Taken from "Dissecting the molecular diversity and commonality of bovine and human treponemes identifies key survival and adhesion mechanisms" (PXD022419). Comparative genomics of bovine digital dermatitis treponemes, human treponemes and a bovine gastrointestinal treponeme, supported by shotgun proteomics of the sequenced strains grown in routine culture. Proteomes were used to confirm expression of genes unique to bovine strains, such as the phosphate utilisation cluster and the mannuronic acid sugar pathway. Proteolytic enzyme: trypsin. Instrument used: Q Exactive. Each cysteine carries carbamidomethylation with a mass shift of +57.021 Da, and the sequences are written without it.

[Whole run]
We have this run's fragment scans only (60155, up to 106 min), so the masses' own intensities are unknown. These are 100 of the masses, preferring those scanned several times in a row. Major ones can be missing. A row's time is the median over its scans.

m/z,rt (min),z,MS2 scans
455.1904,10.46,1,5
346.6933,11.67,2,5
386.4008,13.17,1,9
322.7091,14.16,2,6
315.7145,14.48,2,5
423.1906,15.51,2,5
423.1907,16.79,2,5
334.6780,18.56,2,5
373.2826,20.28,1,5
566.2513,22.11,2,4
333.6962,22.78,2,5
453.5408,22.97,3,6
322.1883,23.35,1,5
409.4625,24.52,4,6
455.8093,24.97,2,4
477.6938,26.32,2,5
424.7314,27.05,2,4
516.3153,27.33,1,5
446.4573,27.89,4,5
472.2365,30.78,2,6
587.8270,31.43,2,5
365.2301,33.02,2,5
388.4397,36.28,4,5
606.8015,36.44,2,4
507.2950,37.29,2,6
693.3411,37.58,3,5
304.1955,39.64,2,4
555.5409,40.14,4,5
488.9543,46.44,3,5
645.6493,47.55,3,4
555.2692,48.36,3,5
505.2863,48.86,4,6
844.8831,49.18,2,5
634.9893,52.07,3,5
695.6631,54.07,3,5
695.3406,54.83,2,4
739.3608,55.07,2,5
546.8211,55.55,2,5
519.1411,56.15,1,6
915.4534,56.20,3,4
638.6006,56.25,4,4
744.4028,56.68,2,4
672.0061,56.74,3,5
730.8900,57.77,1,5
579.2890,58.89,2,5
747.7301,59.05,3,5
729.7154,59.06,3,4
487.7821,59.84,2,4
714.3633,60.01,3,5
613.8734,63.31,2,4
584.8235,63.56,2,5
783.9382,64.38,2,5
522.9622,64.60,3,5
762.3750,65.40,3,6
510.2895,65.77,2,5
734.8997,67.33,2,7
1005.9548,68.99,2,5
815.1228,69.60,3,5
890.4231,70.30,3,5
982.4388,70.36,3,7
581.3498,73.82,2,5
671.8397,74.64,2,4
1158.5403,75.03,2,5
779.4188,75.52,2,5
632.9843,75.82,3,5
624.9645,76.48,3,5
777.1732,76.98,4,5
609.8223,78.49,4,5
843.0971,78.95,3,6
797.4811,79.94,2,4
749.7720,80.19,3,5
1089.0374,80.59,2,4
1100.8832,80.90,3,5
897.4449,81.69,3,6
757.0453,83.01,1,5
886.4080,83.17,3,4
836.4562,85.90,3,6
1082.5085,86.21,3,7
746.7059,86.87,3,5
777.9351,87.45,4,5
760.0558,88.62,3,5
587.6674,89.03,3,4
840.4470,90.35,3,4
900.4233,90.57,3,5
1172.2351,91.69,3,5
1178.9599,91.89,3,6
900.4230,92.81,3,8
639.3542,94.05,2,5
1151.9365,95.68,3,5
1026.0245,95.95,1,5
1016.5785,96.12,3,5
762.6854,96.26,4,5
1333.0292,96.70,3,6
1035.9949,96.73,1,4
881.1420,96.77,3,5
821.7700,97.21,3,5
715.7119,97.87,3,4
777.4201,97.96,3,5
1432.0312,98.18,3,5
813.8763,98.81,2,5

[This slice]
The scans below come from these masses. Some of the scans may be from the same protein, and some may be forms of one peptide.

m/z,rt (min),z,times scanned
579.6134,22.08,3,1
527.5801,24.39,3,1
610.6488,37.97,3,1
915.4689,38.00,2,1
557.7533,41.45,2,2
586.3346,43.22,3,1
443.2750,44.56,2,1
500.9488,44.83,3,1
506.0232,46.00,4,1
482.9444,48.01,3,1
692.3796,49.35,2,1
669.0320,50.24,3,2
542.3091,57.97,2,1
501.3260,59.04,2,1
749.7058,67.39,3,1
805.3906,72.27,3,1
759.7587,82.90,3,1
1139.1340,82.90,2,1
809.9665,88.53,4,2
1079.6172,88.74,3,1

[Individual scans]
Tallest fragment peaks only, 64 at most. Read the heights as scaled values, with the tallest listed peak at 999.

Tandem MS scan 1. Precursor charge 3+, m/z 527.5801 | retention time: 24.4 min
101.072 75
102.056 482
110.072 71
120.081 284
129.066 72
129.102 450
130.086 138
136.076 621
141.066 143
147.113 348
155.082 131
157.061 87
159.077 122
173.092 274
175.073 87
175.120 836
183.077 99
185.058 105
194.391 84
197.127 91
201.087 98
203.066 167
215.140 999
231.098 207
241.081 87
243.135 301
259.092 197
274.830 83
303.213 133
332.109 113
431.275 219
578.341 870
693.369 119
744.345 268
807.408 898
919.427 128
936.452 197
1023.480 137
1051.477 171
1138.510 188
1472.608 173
Top hit: IEEASDENDFQKR
Est. probability: 99%
Peak annotations: {"215.14": "a2", "807.41": "y6", "578.34": "y4", "175.12": "y1", "102.06": "immonium E", "243.14": "b2", "120.08": "immonium F", "173.09": "internal EA-28", "431.28": "y3", "231.10": "internal EE-28", "936.45": "y7", "259.09": "internal EE", "1138.51": "y9", "1051.48": "y8", "203.07": "internal SD", "141.07": "internal AS-18", "303.21": "y2", "919.43": "y7-17", "159.08": "internal AS", "693.37": "y5", "332.11": "internal SDE", "185.06": "internal SD-18", "183.08": "internal EA-18", "201.09": "internal EA", "241.08": "internal EE-18", "175.07": "internal SD-28", "101.07": "immonium Q"}

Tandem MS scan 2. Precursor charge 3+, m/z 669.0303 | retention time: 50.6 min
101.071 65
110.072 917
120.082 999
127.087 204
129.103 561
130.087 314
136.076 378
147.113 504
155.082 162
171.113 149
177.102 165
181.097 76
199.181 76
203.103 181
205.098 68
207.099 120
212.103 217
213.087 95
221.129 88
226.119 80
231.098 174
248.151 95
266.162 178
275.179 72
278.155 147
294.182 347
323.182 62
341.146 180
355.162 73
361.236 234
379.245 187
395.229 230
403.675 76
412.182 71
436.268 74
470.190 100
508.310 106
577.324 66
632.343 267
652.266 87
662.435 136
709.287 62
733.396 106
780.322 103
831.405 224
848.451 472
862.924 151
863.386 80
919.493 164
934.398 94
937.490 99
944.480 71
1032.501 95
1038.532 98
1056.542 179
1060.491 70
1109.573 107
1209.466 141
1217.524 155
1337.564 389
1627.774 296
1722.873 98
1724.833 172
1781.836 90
Top hit: LGLPNSHYLIHQPLSGMK
Est. probability: 60%
Peak annotations: {"110.07": "immonium H", "129.10": "y1-18", "147.11": "y1", "136.08": "immonium Y", "130.09": "y1-17", "632.34": "y6", "171.11": "b2", "278.16": "y2", "937.49": "y17-18^2+", "101.07": "immonium Q"}
Looks chimeric with: HKIPTIGFGPGAEDQAHAPNEITFK (4+), giving b2 266.16, y2 294.18, b3 379.25, y3 395.23, y4 508.31, y7 848.45, y8 919.49, y9 1056.54, y15 1627.77, y16 1724.83, y17 1781.84

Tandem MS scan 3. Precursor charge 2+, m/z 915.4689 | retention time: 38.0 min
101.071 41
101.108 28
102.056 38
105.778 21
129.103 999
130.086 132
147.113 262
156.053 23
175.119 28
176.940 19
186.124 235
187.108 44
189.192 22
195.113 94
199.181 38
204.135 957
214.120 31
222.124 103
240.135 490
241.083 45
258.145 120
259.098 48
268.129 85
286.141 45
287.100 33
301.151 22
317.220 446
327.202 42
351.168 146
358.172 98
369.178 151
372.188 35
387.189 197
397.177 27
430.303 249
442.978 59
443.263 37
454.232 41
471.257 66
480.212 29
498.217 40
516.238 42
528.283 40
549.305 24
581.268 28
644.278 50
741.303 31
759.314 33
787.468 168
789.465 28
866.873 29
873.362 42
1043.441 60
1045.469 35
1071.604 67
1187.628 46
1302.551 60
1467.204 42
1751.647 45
Top hit: EKEEQDNGIGSNVLIGK
Est. probability: 99%
Peak annotations: {"129.10": "y1-18", "204.14": "y2", "240.14": "b2-18", "317.22": "y3", "147.11": "y1", "430.30": "y4", "186.12": "y2-18", "387.19": "b3", "787.47": "y8", "369.18": "b3-18", "130.09": "y1-17", "258.15": "b2", "358.17": "internal GSNV", "1071.60": "y11", "187.11": "y2-17", "327.20": "internal NVL", "516.24": "b4", "873.36": "b7", "101.07": "immonium Q", "498.22": "b4-18", "102.06": "a1", "372.19": "internal IGSN", "759.31": "b6", "287.10": "internal DNG", "741.30": "b6-18", "214.12": "internal NV", "101.11": "immonium K", "301.15": "internal SNV"}

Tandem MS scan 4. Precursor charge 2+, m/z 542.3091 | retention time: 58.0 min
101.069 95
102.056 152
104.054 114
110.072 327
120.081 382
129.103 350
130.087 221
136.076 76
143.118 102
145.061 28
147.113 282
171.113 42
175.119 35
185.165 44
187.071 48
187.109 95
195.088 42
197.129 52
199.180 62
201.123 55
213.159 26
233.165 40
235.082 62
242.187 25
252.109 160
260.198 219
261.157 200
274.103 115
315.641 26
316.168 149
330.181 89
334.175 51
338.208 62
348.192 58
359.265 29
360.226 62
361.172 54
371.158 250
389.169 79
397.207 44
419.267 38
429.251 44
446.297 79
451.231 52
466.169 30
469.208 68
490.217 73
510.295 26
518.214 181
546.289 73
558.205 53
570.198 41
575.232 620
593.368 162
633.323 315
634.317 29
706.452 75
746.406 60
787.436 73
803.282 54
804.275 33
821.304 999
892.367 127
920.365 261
Top hit: (pyro)-QILLSGEVNK
Est. probability: 90%
Could also be: (pyro)-QIILSGEVNK - 10%
The I/L forms fit the peaks equally well.
Peak annotations under the best match: {"129.10": "y1-18", "633.32": "y6", "147.11": "y1", "130.09": "y1-17", "261.16": "y2", "102.06": "immonium E", "546.29": "y5", "338.21": "b3", "360.23": "y3", "746.41": "y7", "197.13": "a2"}
Looks chimeric with: HNHEGMDVIFSVIK (3+), giving b2 252.11, y2 260.20, y3 359.27, b3 389.17, y4 446.30, b4 518.21, b5 575.23, y5 593.37, y6 706.45, b7 821.30, b8 920.37

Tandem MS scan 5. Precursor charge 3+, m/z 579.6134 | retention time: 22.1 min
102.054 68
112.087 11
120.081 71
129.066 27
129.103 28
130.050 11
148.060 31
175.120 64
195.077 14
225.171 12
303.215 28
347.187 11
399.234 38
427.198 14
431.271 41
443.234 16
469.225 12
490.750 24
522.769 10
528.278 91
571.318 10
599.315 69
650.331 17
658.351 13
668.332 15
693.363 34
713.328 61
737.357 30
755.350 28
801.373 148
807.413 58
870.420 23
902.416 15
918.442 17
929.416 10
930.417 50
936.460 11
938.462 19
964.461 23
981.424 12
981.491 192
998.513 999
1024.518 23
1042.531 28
Against scan 1, this peptide measures about 156.10 Da heavier. Shared peaks include that scan's y1, y2, y3, y5, y6 and y7. Moved by the same mass: that scan's b2 to 399.23 (b3 here).
Top hit: RIEEASDENDFQKR
Est. probability: 99%
Peak annotations: {"801.37": "b7", "528.28": "b4", "120.08": "immonium F", "599.32": "b5", "102.05": "immonium E", "175.12": "y1", "807.41": "y6", "930.42": "b8", "431.27": "y3", "399.23": "b3", "693.36": "y5", "303.22": "y2", "918.44": "y7-18", "668.33": "b6-18", "902.42": "a8", "112.09": "immonium R-17", "936.46": "y7", "347.19": "y5^2+", "571.32": "a5"}

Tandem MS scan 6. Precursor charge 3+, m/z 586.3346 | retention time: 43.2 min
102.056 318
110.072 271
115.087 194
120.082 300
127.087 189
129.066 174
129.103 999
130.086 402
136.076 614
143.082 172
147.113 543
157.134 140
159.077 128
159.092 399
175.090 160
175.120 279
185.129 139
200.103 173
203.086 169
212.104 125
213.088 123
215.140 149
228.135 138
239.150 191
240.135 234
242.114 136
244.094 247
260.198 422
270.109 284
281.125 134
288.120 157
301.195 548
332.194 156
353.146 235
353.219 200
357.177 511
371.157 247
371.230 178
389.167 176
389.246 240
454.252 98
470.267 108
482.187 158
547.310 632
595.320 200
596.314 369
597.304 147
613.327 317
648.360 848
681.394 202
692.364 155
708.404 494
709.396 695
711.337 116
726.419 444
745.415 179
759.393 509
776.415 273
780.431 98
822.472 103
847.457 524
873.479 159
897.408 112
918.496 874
Top hit: QKINELIAAQTGTEIK
Est. probability: 99%
Peak annotations: {"129.10": "y1-18", "918.50": "y9", "648.36": "y6", "709.40": "b6-17", "547.31": "y5", "147.11": "y1", "847.46": "y8", "357.18": "internal INE", "759.39": "y7-17", "708.40": "b6-18", "726.42": "b6", "260.20": "y2", "130.09": "y1-17", "596.31": "b5-17", "102.06": "immonium E", "613.33": "b5", "270.11": "internal GTE-18", "776.42": "y7", "244.09": "internal NE", "389.25": "y3", "240.14": "b2-17", "353.22": "b3-17", "595.32": "b5-18", "115.09": "internal AA-28", "239.15": "b2-18", "371.23": "y3-18", "389.17": "internal TGTE", "200.10": "internal AQ", "143.08": "internal AA", "288.12": "internal GTE", "157.13": "internal IA-28", "185.13": "internal IA", "228.14": "internal IN", "159.08": "internal TG", "470.27": "internal INEL", "822.47": "b7-17"}

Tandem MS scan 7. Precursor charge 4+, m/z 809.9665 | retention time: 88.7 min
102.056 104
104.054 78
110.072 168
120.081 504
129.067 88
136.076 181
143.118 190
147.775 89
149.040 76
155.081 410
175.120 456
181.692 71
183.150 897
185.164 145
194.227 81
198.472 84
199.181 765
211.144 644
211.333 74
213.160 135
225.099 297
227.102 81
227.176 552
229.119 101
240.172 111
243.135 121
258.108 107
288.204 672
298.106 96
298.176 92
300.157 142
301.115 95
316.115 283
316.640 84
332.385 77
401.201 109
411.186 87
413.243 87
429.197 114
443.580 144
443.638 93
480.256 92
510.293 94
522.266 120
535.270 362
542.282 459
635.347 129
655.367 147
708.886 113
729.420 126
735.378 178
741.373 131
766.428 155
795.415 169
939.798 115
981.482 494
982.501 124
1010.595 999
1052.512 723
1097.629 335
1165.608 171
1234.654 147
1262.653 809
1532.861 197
Top hit: LLADAEQILLDNAVILPLSHSPAINVIDLR
Est. probability: 90%
Peak annotations: {"1010.60": "y9", "199.18": "a2", "288.20": "y2", "227.18": "b2", "175.12": "y1", "1097.63": "y10", "110.07": "immonium H", "766.43": "y14^2+", "300.16": "internal LAD", "741.37": "b7", "729.42": "y6", "522.27": "internal PLSHS", "258.11": "internal ADA", "102.06": "immonium E", "301.12": "internal DNA", "298.18": "internal PLS", "413.24": "b4"}
Looks chimeric with: EADILIIEPGIPLAGEFISCLR (3+), giving b3 316.12, b4 429.20, b5 542.28, b6 655.37, y6 795.42, y8 981.48, y9 1052.51, y10 1165.61, y11 1262.65

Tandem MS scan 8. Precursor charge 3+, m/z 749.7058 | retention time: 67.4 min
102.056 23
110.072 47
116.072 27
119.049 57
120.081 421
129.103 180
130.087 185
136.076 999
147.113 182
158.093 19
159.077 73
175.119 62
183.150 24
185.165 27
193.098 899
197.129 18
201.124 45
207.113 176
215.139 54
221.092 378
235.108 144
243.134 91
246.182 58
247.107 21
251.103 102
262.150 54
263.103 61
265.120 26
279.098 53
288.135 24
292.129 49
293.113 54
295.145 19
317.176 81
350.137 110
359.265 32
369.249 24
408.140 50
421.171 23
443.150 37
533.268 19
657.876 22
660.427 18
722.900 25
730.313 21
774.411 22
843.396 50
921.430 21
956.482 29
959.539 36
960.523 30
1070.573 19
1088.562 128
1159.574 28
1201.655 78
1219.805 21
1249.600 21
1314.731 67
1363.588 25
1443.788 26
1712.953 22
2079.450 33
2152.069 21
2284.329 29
Top hit: GYASFDYELIEMRPTDLVK
Est. probability: 99%
Peak annotations: {"136.08": "immonium Y", "193.10": "a2", "120.08": "immonium F", "221.09": "b2", "130.09": "y1-17", "147.11": "y1", "129.10": "y1-18", "207.11": "internal YA-28", "235.11": "internal YA", "350.14": "internal SFD", "251.10": "internal DY-28", "243.13": "internal EL", "1201.66": "y10", "159.08": "internal AS", "263.10": "internal FD", "246.18": "y2", "215.14": "internal EL-28", "293.11": "internal YE", "279.10": "internal DY", "408.14": "internal DYE", "292.13": "b3", "959.54": "y8", "359.27": "y3", "1443.79": "y12", "265.12": "internal YE-28", "421.17": "internal ASFD", "102.06": "immonium E", "657.88": "y11^2+", "1070.57": "y9-18"}

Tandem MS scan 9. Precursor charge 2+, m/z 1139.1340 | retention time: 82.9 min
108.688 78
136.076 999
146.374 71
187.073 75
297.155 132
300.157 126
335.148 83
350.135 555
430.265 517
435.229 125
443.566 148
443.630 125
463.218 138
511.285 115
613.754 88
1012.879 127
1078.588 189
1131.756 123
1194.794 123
Top hit: ADYLLPAQTLIFPLAGYPSVK
Est. probability: 90%
Peak annotations: {"136.08": "immonium Y", "350.14": "b3", "430.27": "y4", "1078.59": "y10", "463.22": "b4", "297.16": "internal PAQ", "511.29": "internal PAQTL", "187.07": "b2"}

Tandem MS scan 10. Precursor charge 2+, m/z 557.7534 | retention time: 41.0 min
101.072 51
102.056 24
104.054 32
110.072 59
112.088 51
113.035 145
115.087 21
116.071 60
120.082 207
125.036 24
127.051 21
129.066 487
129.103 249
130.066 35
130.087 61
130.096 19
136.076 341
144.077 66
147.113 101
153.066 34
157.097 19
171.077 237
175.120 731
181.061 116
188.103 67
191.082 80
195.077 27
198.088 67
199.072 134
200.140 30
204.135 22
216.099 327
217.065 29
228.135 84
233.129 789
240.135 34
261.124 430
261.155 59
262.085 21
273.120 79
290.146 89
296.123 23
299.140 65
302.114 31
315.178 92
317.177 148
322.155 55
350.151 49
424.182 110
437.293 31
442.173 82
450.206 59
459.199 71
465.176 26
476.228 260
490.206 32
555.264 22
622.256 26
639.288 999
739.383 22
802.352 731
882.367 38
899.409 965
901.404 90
Top hit: TNPYYWDR
Est. probability: 99%
Peak annotations: {"639.29": "b5", "899.41": "y6", "233.13": "internal PY-28", "175.12": "y1", "802.35": "y5", "261.12": "internal PY", "136.08": "immonium Y", "216.10": "b2", "476.23": "y3", "199.07": "b2-17", "290.15": "y2", "273.12": "y2-17", "459.20": "y3-17", "188.10": "a2", "198.09": "b2-18", "450.21": "y6^2+", "322.16": "internal YW-28", "112.09": "immonium R-17", "350.15": "internal YW", "302.11": "internal WD", "465.18": "internal YWD", "622.26": "b5-17", "296.12": "b3-17"}

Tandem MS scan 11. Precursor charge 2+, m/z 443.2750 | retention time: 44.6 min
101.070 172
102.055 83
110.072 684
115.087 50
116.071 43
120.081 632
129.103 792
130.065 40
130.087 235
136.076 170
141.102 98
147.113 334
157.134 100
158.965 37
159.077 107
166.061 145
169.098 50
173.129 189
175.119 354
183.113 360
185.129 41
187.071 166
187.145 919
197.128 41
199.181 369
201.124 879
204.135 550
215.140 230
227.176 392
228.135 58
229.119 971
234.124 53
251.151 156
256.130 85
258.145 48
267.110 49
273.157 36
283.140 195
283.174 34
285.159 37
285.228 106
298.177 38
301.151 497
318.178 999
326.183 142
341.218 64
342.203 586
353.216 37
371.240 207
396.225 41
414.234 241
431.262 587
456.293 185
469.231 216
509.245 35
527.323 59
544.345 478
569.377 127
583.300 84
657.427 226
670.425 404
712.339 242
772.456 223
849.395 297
Top hit: IDILINGK
Est. probability: 95%
Peak annotations: {"318.18": "y3", "229.12": "b2", "201.12": "a2", "129.10": "y1-18", "431.26": "y4", "342.20": "b3", "204.14": "y2", "301.15": "y3-17", "544.35": "y5", "227.18": "internal IL", "199.18": "internal IL-28", "147.11": "y1", "414.23": "y4-17", "130.09": "y1-17", "657.43": "y6", "772.46": "y7", "341.22": "internal LIN", "527.32": "y5-17", "228.14": "internal IN"}

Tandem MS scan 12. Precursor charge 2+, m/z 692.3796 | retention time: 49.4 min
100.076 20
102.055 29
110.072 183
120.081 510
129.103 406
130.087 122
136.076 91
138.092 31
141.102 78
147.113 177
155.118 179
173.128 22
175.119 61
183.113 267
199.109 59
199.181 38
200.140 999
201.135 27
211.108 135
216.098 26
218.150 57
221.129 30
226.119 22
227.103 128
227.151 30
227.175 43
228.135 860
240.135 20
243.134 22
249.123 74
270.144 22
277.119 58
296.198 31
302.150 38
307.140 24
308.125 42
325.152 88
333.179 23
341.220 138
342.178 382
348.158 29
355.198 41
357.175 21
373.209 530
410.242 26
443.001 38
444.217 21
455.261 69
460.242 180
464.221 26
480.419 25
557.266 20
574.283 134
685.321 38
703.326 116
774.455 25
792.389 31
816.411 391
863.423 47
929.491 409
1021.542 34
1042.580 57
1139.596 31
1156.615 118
Top hit: NLNIILENSPEK
Est. probability: 99%
Peak annotations: {"200.14": "a2", "228.14": "b2", "373.21": "y3", "929.49": "y8", "129.10": "y1-18", "816.41": "y7", "342.18": "b3", "460.24": "y4", "147.11": "y1", "341.22": "internal LNI", "211.11": "b2-17", "574.28": "y5", "227.10": "internal PE", "130.09": "y1-17", "1156.62": "y10", "703.33": "y6", "325.15": "b3-17", "455.26": "b4", "199.11": "internal PE-28", "1042.58": "y9", "227.18": "internal II", "355.20": "y3-18", "685.32": "y6-18", "199.18": "internal II-28", "1139.60": "y10-17", "102.06": "immonium E", "243.13": "internal LE", "357.18": "internal LEN"}

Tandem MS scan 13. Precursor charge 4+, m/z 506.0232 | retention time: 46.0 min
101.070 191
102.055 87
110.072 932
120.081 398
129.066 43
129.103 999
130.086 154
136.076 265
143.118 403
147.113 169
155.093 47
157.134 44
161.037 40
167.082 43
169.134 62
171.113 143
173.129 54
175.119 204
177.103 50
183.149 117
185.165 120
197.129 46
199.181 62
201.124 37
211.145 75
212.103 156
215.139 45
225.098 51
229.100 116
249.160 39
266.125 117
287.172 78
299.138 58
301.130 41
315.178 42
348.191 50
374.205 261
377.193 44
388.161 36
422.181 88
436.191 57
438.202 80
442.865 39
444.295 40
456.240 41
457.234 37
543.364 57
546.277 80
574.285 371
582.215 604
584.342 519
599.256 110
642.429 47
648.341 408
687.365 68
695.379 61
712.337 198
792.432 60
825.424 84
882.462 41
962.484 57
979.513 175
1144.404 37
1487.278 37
Top hit: LGLPNSHYLIHQPLSGM(ox)K
Est. probability: 90%
Peak annotations: {"129.10": "y1-18", "110.07": "immonium H", "584.34": "y6-64", "648.34": "y6", "143.12": "a2", "136.08": "immonium Y", "374.21": "y4-64", "101.07": "immonium Q", "147.11": "y1", "130.09": "y1-17", "171.11": "b2", "599.26": "internal PNSHY", "438.20": "y4", "287.17": "y3-64", "687.37": "b12^2+", "792.43": "b14^2+", "299.14": "internal PNS", "457.23": "y8^2+", "388.16": "internal SHY"}

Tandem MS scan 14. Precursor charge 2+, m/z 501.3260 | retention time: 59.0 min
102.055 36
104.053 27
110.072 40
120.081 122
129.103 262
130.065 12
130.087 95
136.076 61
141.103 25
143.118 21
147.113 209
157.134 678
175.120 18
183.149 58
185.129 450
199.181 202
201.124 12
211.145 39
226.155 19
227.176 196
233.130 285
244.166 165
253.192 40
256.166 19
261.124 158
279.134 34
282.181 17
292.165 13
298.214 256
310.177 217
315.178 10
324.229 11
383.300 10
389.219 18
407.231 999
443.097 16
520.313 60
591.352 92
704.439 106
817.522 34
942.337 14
Top hit: ALLLAIPYK
Est. probability: 99%
Peak annotations: {"407.23": "y3", "157.13": "a2", "185.13": "b2", "233.13": "internal PY-28", "129.10": "y1-18", "298.21": "b3", "310.18": "y2", "147.11": "y1", "199.18": "internal LL-28", "227.18": "internal LL", "261.12": "internal PY", "704.44": "y6", "130.09": "y1-17", "591.35": "y5", "136.08": "immonium Y", "520.31": "y4", "183.15": "internal IP-28", "211.15": "internal IP", "817.52": "y7", "389.22": "y3-18", "282.18": "internal AIP", "292.17": "y2-18"}

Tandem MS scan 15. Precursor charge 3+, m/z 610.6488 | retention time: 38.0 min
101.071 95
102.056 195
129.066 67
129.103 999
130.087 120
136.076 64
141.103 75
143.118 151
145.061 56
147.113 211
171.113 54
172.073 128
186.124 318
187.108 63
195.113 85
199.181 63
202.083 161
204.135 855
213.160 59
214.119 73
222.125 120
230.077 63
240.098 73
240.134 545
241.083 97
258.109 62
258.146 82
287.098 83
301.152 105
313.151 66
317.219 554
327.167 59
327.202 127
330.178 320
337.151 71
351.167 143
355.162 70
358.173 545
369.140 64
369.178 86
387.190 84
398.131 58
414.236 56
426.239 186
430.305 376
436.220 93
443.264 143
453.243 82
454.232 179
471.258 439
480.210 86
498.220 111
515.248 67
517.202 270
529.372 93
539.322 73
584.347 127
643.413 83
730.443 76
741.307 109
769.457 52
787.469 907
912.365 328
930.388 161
The same neutral mass as scan 3, at another charge and at about the same time. Shared peaks include scan 3's b2, b3, y1, y2, y3, y4 and y8.
Top hit: EKEEQDNGIGSNVLIGK
Est. probability: 99%
Peak annotations: {"129.10": "y1-18", "787.47": "y8", "204.14": "y2", "317.22": "y3", "240.13": "b2-18", "358.17": "internal GSNV", "430.31": "y4", "912.37": "b8-18", "186.12": "y2-18", "147.11": "y1", "102.06": "a1", "202.08": "internal SN", "930.39": "b8", "143.12": "internal GI-28", "172.07": "internal NG", "327.20": "internal NVL", "130.09": "y1-17", "498.22": "b4-18", "741.31": "b6-18", "301.15": "internal SNV", "101.07": "immonium Q", "529.37": "y5", "369.18": "b3-18", "387.19": "b3", "643.41": "y6", "287.10": "internal DNG", "258.15": "b2", "730.44": "y7", "240.10": "internal EQ-18", "214.12": "internal NV", "515.25": "internal KEEQ", "230.08": "internal DN", "187.11": "y2-17", "258.11": "internal EQ", "213.16": "internal VL", "414.24": "internal SNVL", "145.06": "internal GS", "171.11": "internal GI", "769.46": "y8-18"}

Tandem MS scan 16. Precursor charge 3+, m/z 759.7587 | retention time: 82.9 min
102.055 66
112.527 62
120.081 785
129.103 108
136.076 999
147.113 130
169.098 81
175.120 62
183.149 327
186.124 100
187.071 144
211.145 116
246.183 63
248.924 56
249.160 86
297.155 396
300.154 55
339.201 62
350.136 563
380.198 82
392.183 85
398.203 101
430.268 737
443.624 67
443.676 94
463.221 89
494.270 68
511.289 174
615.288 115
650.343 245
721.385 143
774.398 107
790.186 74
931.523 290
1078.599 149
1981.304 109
The same neutral mass as scan 9, in a different charge state and at about the same time. The peaks in common include scan 9's b2, b3, b4, y4 and y10.
Top hit: ADYLLPAQTLIFPLAGYPSVK
Est. probability: 99%
Peak annotations: {"136.08": "immonium Y", "120.08": "immonium F", "430.27": "y4", "350.14": "b3", "297.16": "internal PAQ", "183.15": "internal LP-28", "931.52": "y9", "650.34": "y6", "511.29": "internal PAQTL", "1078.60": "y10", "187.07": "b2", "721.39": "y7", "147.11": "y1", "211.15": "internal LP", "129.10": "y1-18", "398.20": "internal PAQT", "463.22": "b4", "392.18": "internal DYL", "169.10": "internal PA", "246.18": "y2", "339.20": "internal PLAG"}

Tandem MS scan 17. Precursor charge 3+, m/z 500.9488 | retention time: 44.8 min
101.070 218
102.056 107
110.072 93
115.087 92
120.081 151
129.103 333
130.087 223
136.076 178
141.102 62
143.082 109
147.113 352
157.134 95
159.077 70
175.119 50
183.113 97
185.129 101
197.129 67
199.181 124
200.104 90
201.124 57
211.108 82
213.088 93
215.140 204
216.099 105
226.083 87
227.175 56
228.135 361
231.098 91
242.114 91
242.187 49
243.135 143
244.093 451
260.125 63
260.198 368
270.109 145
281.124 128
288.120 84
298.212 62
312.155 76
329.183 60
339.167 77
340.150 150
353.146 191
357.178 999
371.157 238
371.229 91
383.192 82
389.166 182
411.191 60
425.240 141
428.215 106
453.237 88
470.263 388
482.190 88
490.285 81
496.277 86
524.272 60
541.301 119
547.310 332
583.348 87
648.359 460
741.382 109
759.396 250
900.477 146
Relative to scan 6, the neutral mass is about 256.16 Da lighter. Shared peaks include that scan's y1, y2, y5 and y6. Shifted by that mass: scan 6's b5 to 357.18 (b3 here), b6 to 470.26 (b4 here).
Top hit: INELIAAQTGTEIK
Est. probability: 99%
Peak annotations: {"357.18": "b3", "648.36": "y6", "244.09": "internal NE", "470.26": "b4", "260.20": "y2", "228.14": "b2", "147.11": "y1", "129.10": "y1-18", "547.31": "y5", "759.40": "y7-17", "130.09": "y1-17", "101.07": "immonium Q", "215.14": "internal EL-28", "389.17": "internal TGTE", "340.15": "b3-17", "900.48": "y9-18", "270.11": "internal GTE-18", "243.14": "internal EL", "425.24": "y12^3+", "199.18": "internal LI-28", "143.08": "internal AA", "102.06": "immonium E", "216.10": "internal NE-28", "185.13": "internal IA", "157.13": "internal IA-28", "213.09": "internal TE-18", "115.09": "internal AA-28", "371.23": "y3-18", "242.11": "internal TGT-18", "231.10": "internal TE", "200.10": "internal AQ", "453.24": "b4-17", "583.35": "b5", "226.08": "internal NE-18", "288.12": "internal GTE", "211.11": "b2-17", "490.29": "y4", "339.17": "b3-18", "159.08": "internal TG", "260.13": "internal TGT", "298.21": "internal LIA", "329.18": "a3", "227.18": "internal LI", "242.19": "y2-18"}

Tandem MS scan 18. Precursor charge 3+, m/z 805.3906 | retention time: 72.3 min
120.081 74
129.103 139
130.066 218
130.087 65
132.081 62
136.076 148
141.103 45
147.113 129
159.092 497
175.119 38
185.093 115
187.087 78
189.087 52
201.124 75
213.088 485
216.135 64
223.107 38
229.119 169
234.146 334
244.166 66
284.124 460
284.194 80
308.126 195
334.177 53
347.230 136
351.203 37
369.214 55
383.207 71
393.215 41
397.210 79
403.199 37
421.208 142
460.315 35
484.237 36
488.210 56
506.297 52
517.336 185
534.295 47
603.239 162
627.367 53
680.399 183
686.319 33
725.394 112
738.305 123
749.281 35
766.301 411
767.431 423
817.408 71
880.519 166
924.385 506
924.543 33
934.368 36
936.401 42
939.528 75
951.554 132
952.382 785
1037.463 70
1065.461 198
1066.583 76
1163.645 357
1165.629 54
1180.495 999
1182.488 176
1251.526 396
Top hit: DTDRDYWLDAPDALSYGLISK
Est. probability: 99%
Peak annotations: {"1180.50": "b9", "952.38": "b7", "924.39": "a7", "159.09": "immonium W", "213.09": "internal PD", "284.12": "internal DAP", "767.43": "y7", "766.30": "b6", "1251.53": "b10", "234.15": "y2", "1065.46": "b8", "308.13": "internal SYG", "517.34": "y5", "680.40": "y6", "229.12": "internal LD", "880.52": "y8", "603.24": "b5", "136.08": "immonium Y", "421.21": "internal LSYG", "129.10": "y1-18", "347.23": "y3", "951.55": "y9", "147.11": "y1", "738.31": "a6", "185.09": "internal PD-28", "397.21": "internal LDAP", "1066.58": "y10", "201.12": "internal LS", "130.09": "y1-17", "216.14": "y2-18", "488.21": "b4", "334.18": "internal YGL", "189.09": "a2", "934.37": "b7-18", "749.28": "b6-17", "460.32": "y4"}

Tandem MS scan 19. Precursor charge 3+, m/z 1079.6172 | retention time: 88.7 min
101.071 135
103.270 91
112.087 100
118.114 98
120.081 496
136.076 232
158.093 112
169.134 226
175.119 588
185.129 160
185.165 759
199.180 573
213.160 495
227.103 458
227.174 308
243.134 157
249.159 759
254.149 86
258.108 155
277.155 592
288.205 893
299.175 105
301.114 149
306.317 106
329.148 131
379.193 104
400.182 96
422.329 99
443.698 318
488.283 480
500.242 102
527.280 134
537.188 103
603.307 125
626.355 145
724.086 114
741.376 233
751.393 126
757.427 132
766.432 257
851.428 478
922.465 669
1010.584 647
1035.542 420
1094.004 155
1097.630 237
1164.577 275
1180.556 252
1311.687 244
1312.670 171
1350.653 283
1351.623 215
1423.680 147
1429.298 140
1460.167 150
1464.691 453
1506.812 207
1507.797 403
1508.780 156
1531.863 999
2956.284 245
The same neutral mass as scan 7, at another charge and at about the same time. Recurring here: that scan's b2, b7, y1, y2, y9, y10 and y14^2+.
Top hit: LLADAEQILLDNAVILPLSHSPAINVIDLR
Est. probability: 60%
Peak annotations: {"1531.86": "y14", "288.21": "y2", "1010.58": "y9", "175.12": "y1", "199.18": "a2", "227.17": "b2", "766.43": "y14^2+", "1097.63": "y10", "741.38": "b7", "258.11": "internal ADA", "301.11": "internal DNA", "101.07": "immonium Q", "757.43": "y14-18^2+", "329.15": "internal AEQ", "158.09": "y1-17", "112.09": "immonium R-17", "400.18": "internal DNAV"}

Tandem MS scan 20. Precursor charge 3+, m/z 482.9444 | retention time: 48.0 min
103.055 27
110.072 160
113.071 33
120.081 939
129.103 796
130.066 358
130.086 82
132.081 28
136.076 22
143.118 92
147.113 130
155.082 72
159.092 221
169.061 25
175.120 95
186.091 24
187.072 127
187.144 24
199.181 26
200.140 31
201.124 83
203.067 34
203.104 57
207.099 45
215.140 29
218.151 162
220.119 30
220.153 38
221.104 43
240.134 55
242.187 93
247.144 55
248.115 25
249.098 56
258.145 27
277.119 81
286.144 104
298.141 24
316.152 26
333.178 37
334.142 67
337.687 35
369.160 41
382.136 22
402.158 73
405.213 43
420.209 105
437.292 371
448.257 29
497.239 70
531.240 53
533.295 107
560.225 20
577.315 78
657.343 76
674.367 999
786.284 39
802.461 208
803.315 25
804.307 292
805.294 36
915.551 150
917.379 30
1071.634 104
Top hit: VFEGVLKPGMTIR
Est. probability: 99%
Peak annotations: {"674.37": "y6", "120.08": "immonium F", "802.46": "y7", "915.55": "y8", "1071.63": "y10", "175.12": "y1", "577.32": "y5", "657.34": "y6-17", "334.14": "internal FEG", "247.14": "b2", "337.69": "y6^2+"}

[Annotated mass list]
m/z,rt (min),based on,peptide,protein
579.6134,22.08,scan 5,RIEEASDENDFQKR,"ABC transporter, substrate-binding protein, family 5 (A0A0B7GVL9)"
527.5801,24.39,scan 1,IEEASDENDFQKR,"ABC transporter, substrate-binding protein, family 5 (A0A0B7GVL9)"
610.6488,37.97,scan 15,EKEEQDNGIGSNVLIGK,clpP
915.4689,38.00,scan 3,EKEEQDNGIGSNVLIGK,clpP
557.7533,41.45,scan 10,TNPYYWDR,"ABC transporter, substrate-binding protein, family 5 (A0A0B7GVL9)"
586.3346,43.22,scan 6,QKINELIAAQTGTEIK,clpP
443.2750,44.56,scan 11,IDILINGK,lepA
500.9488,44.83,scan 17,INELIAAQTGTEIK,clpP
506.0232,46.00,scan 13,LGLPNSHYLIHQPLSGM(ox)K,clpP
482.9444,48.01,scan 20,VFEGVLKPGMTIR,lepA
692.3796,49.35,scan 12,NLNIILENSPEK,"ABC transporter, substrate-binding protein, family 5 (A0A0B7GVL9)"
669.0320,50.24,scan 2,LGLPNSHYLIHQPLSGMK (uncertain),"clpP, if the peptide is right"
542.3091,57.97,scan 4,(pyro)-QILLSGEVNK,clpP
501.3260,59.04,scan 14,ALLLAIPYK,"ABC transporter, substrate-binding protein, family 5 (A0A0B7GVL9)"
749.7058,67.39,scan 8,GYASFDYELIEMRPTDLVK,lepA
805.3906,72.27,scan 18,DTDRDYWLDAPDALSYGLISK,clpP
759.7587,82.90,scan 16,ADYLLPAQTLIFPLAGYPSVK,"ABC transporter, substrate-binding protein, family 5 (A0A0B7GVL9)"
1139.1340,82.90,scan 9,ADYLLPAQTLIFPLAGYPSVK,"ABC transporter, substrate-binding protein, family 5 (A0A0B7GVL9)"
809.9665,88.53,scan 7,LLADAEQILLDNAVILPLSHSPAINVIDLR,"ABC transporter, substrate-binding protein, family 5 (A0A0B7GVL9)"
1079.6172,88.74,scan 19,LLADAEQILLDNAVILPLSHSPAINVIDLR (uncertain),"ABC transporter, substrate-binding protein, family 5 (A0A0B7GVL9), if the peptide is right"

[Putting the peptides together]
- Scans 1, 5, 7, 9, 10, 12, 14 and 16: 7 peptides of ABC transporter, substrate-binding protein, family 5 (FUT82_03570, A0A0B7GVL9, Treponema phagedenis). These scans cover residues 239-246, 253-264, 320-328, 332-352, 466-479 and 482-511 of its 555 residues. Scan 19 may belong here too.
- Scans 3, 4, 6, 13, 15, 17 and 18: 6 peptides of ATP-dependent Clp protease proteolytic subunit (clpP, A0A0B7GZ26, Treponema phagedenis). These scans cover residues 5-21, 27-36, 111-128, 146-161 and 166-186 of its 197 residues. Scan 2 may belong here too.
- Scans 8, 11 and 20: 3 peptides of Elongation factor 4 (lepA, A0A0B7GSE2, Treponema phagedenis). These scans cover residues 215-227 and 468-494 of its 601 residues.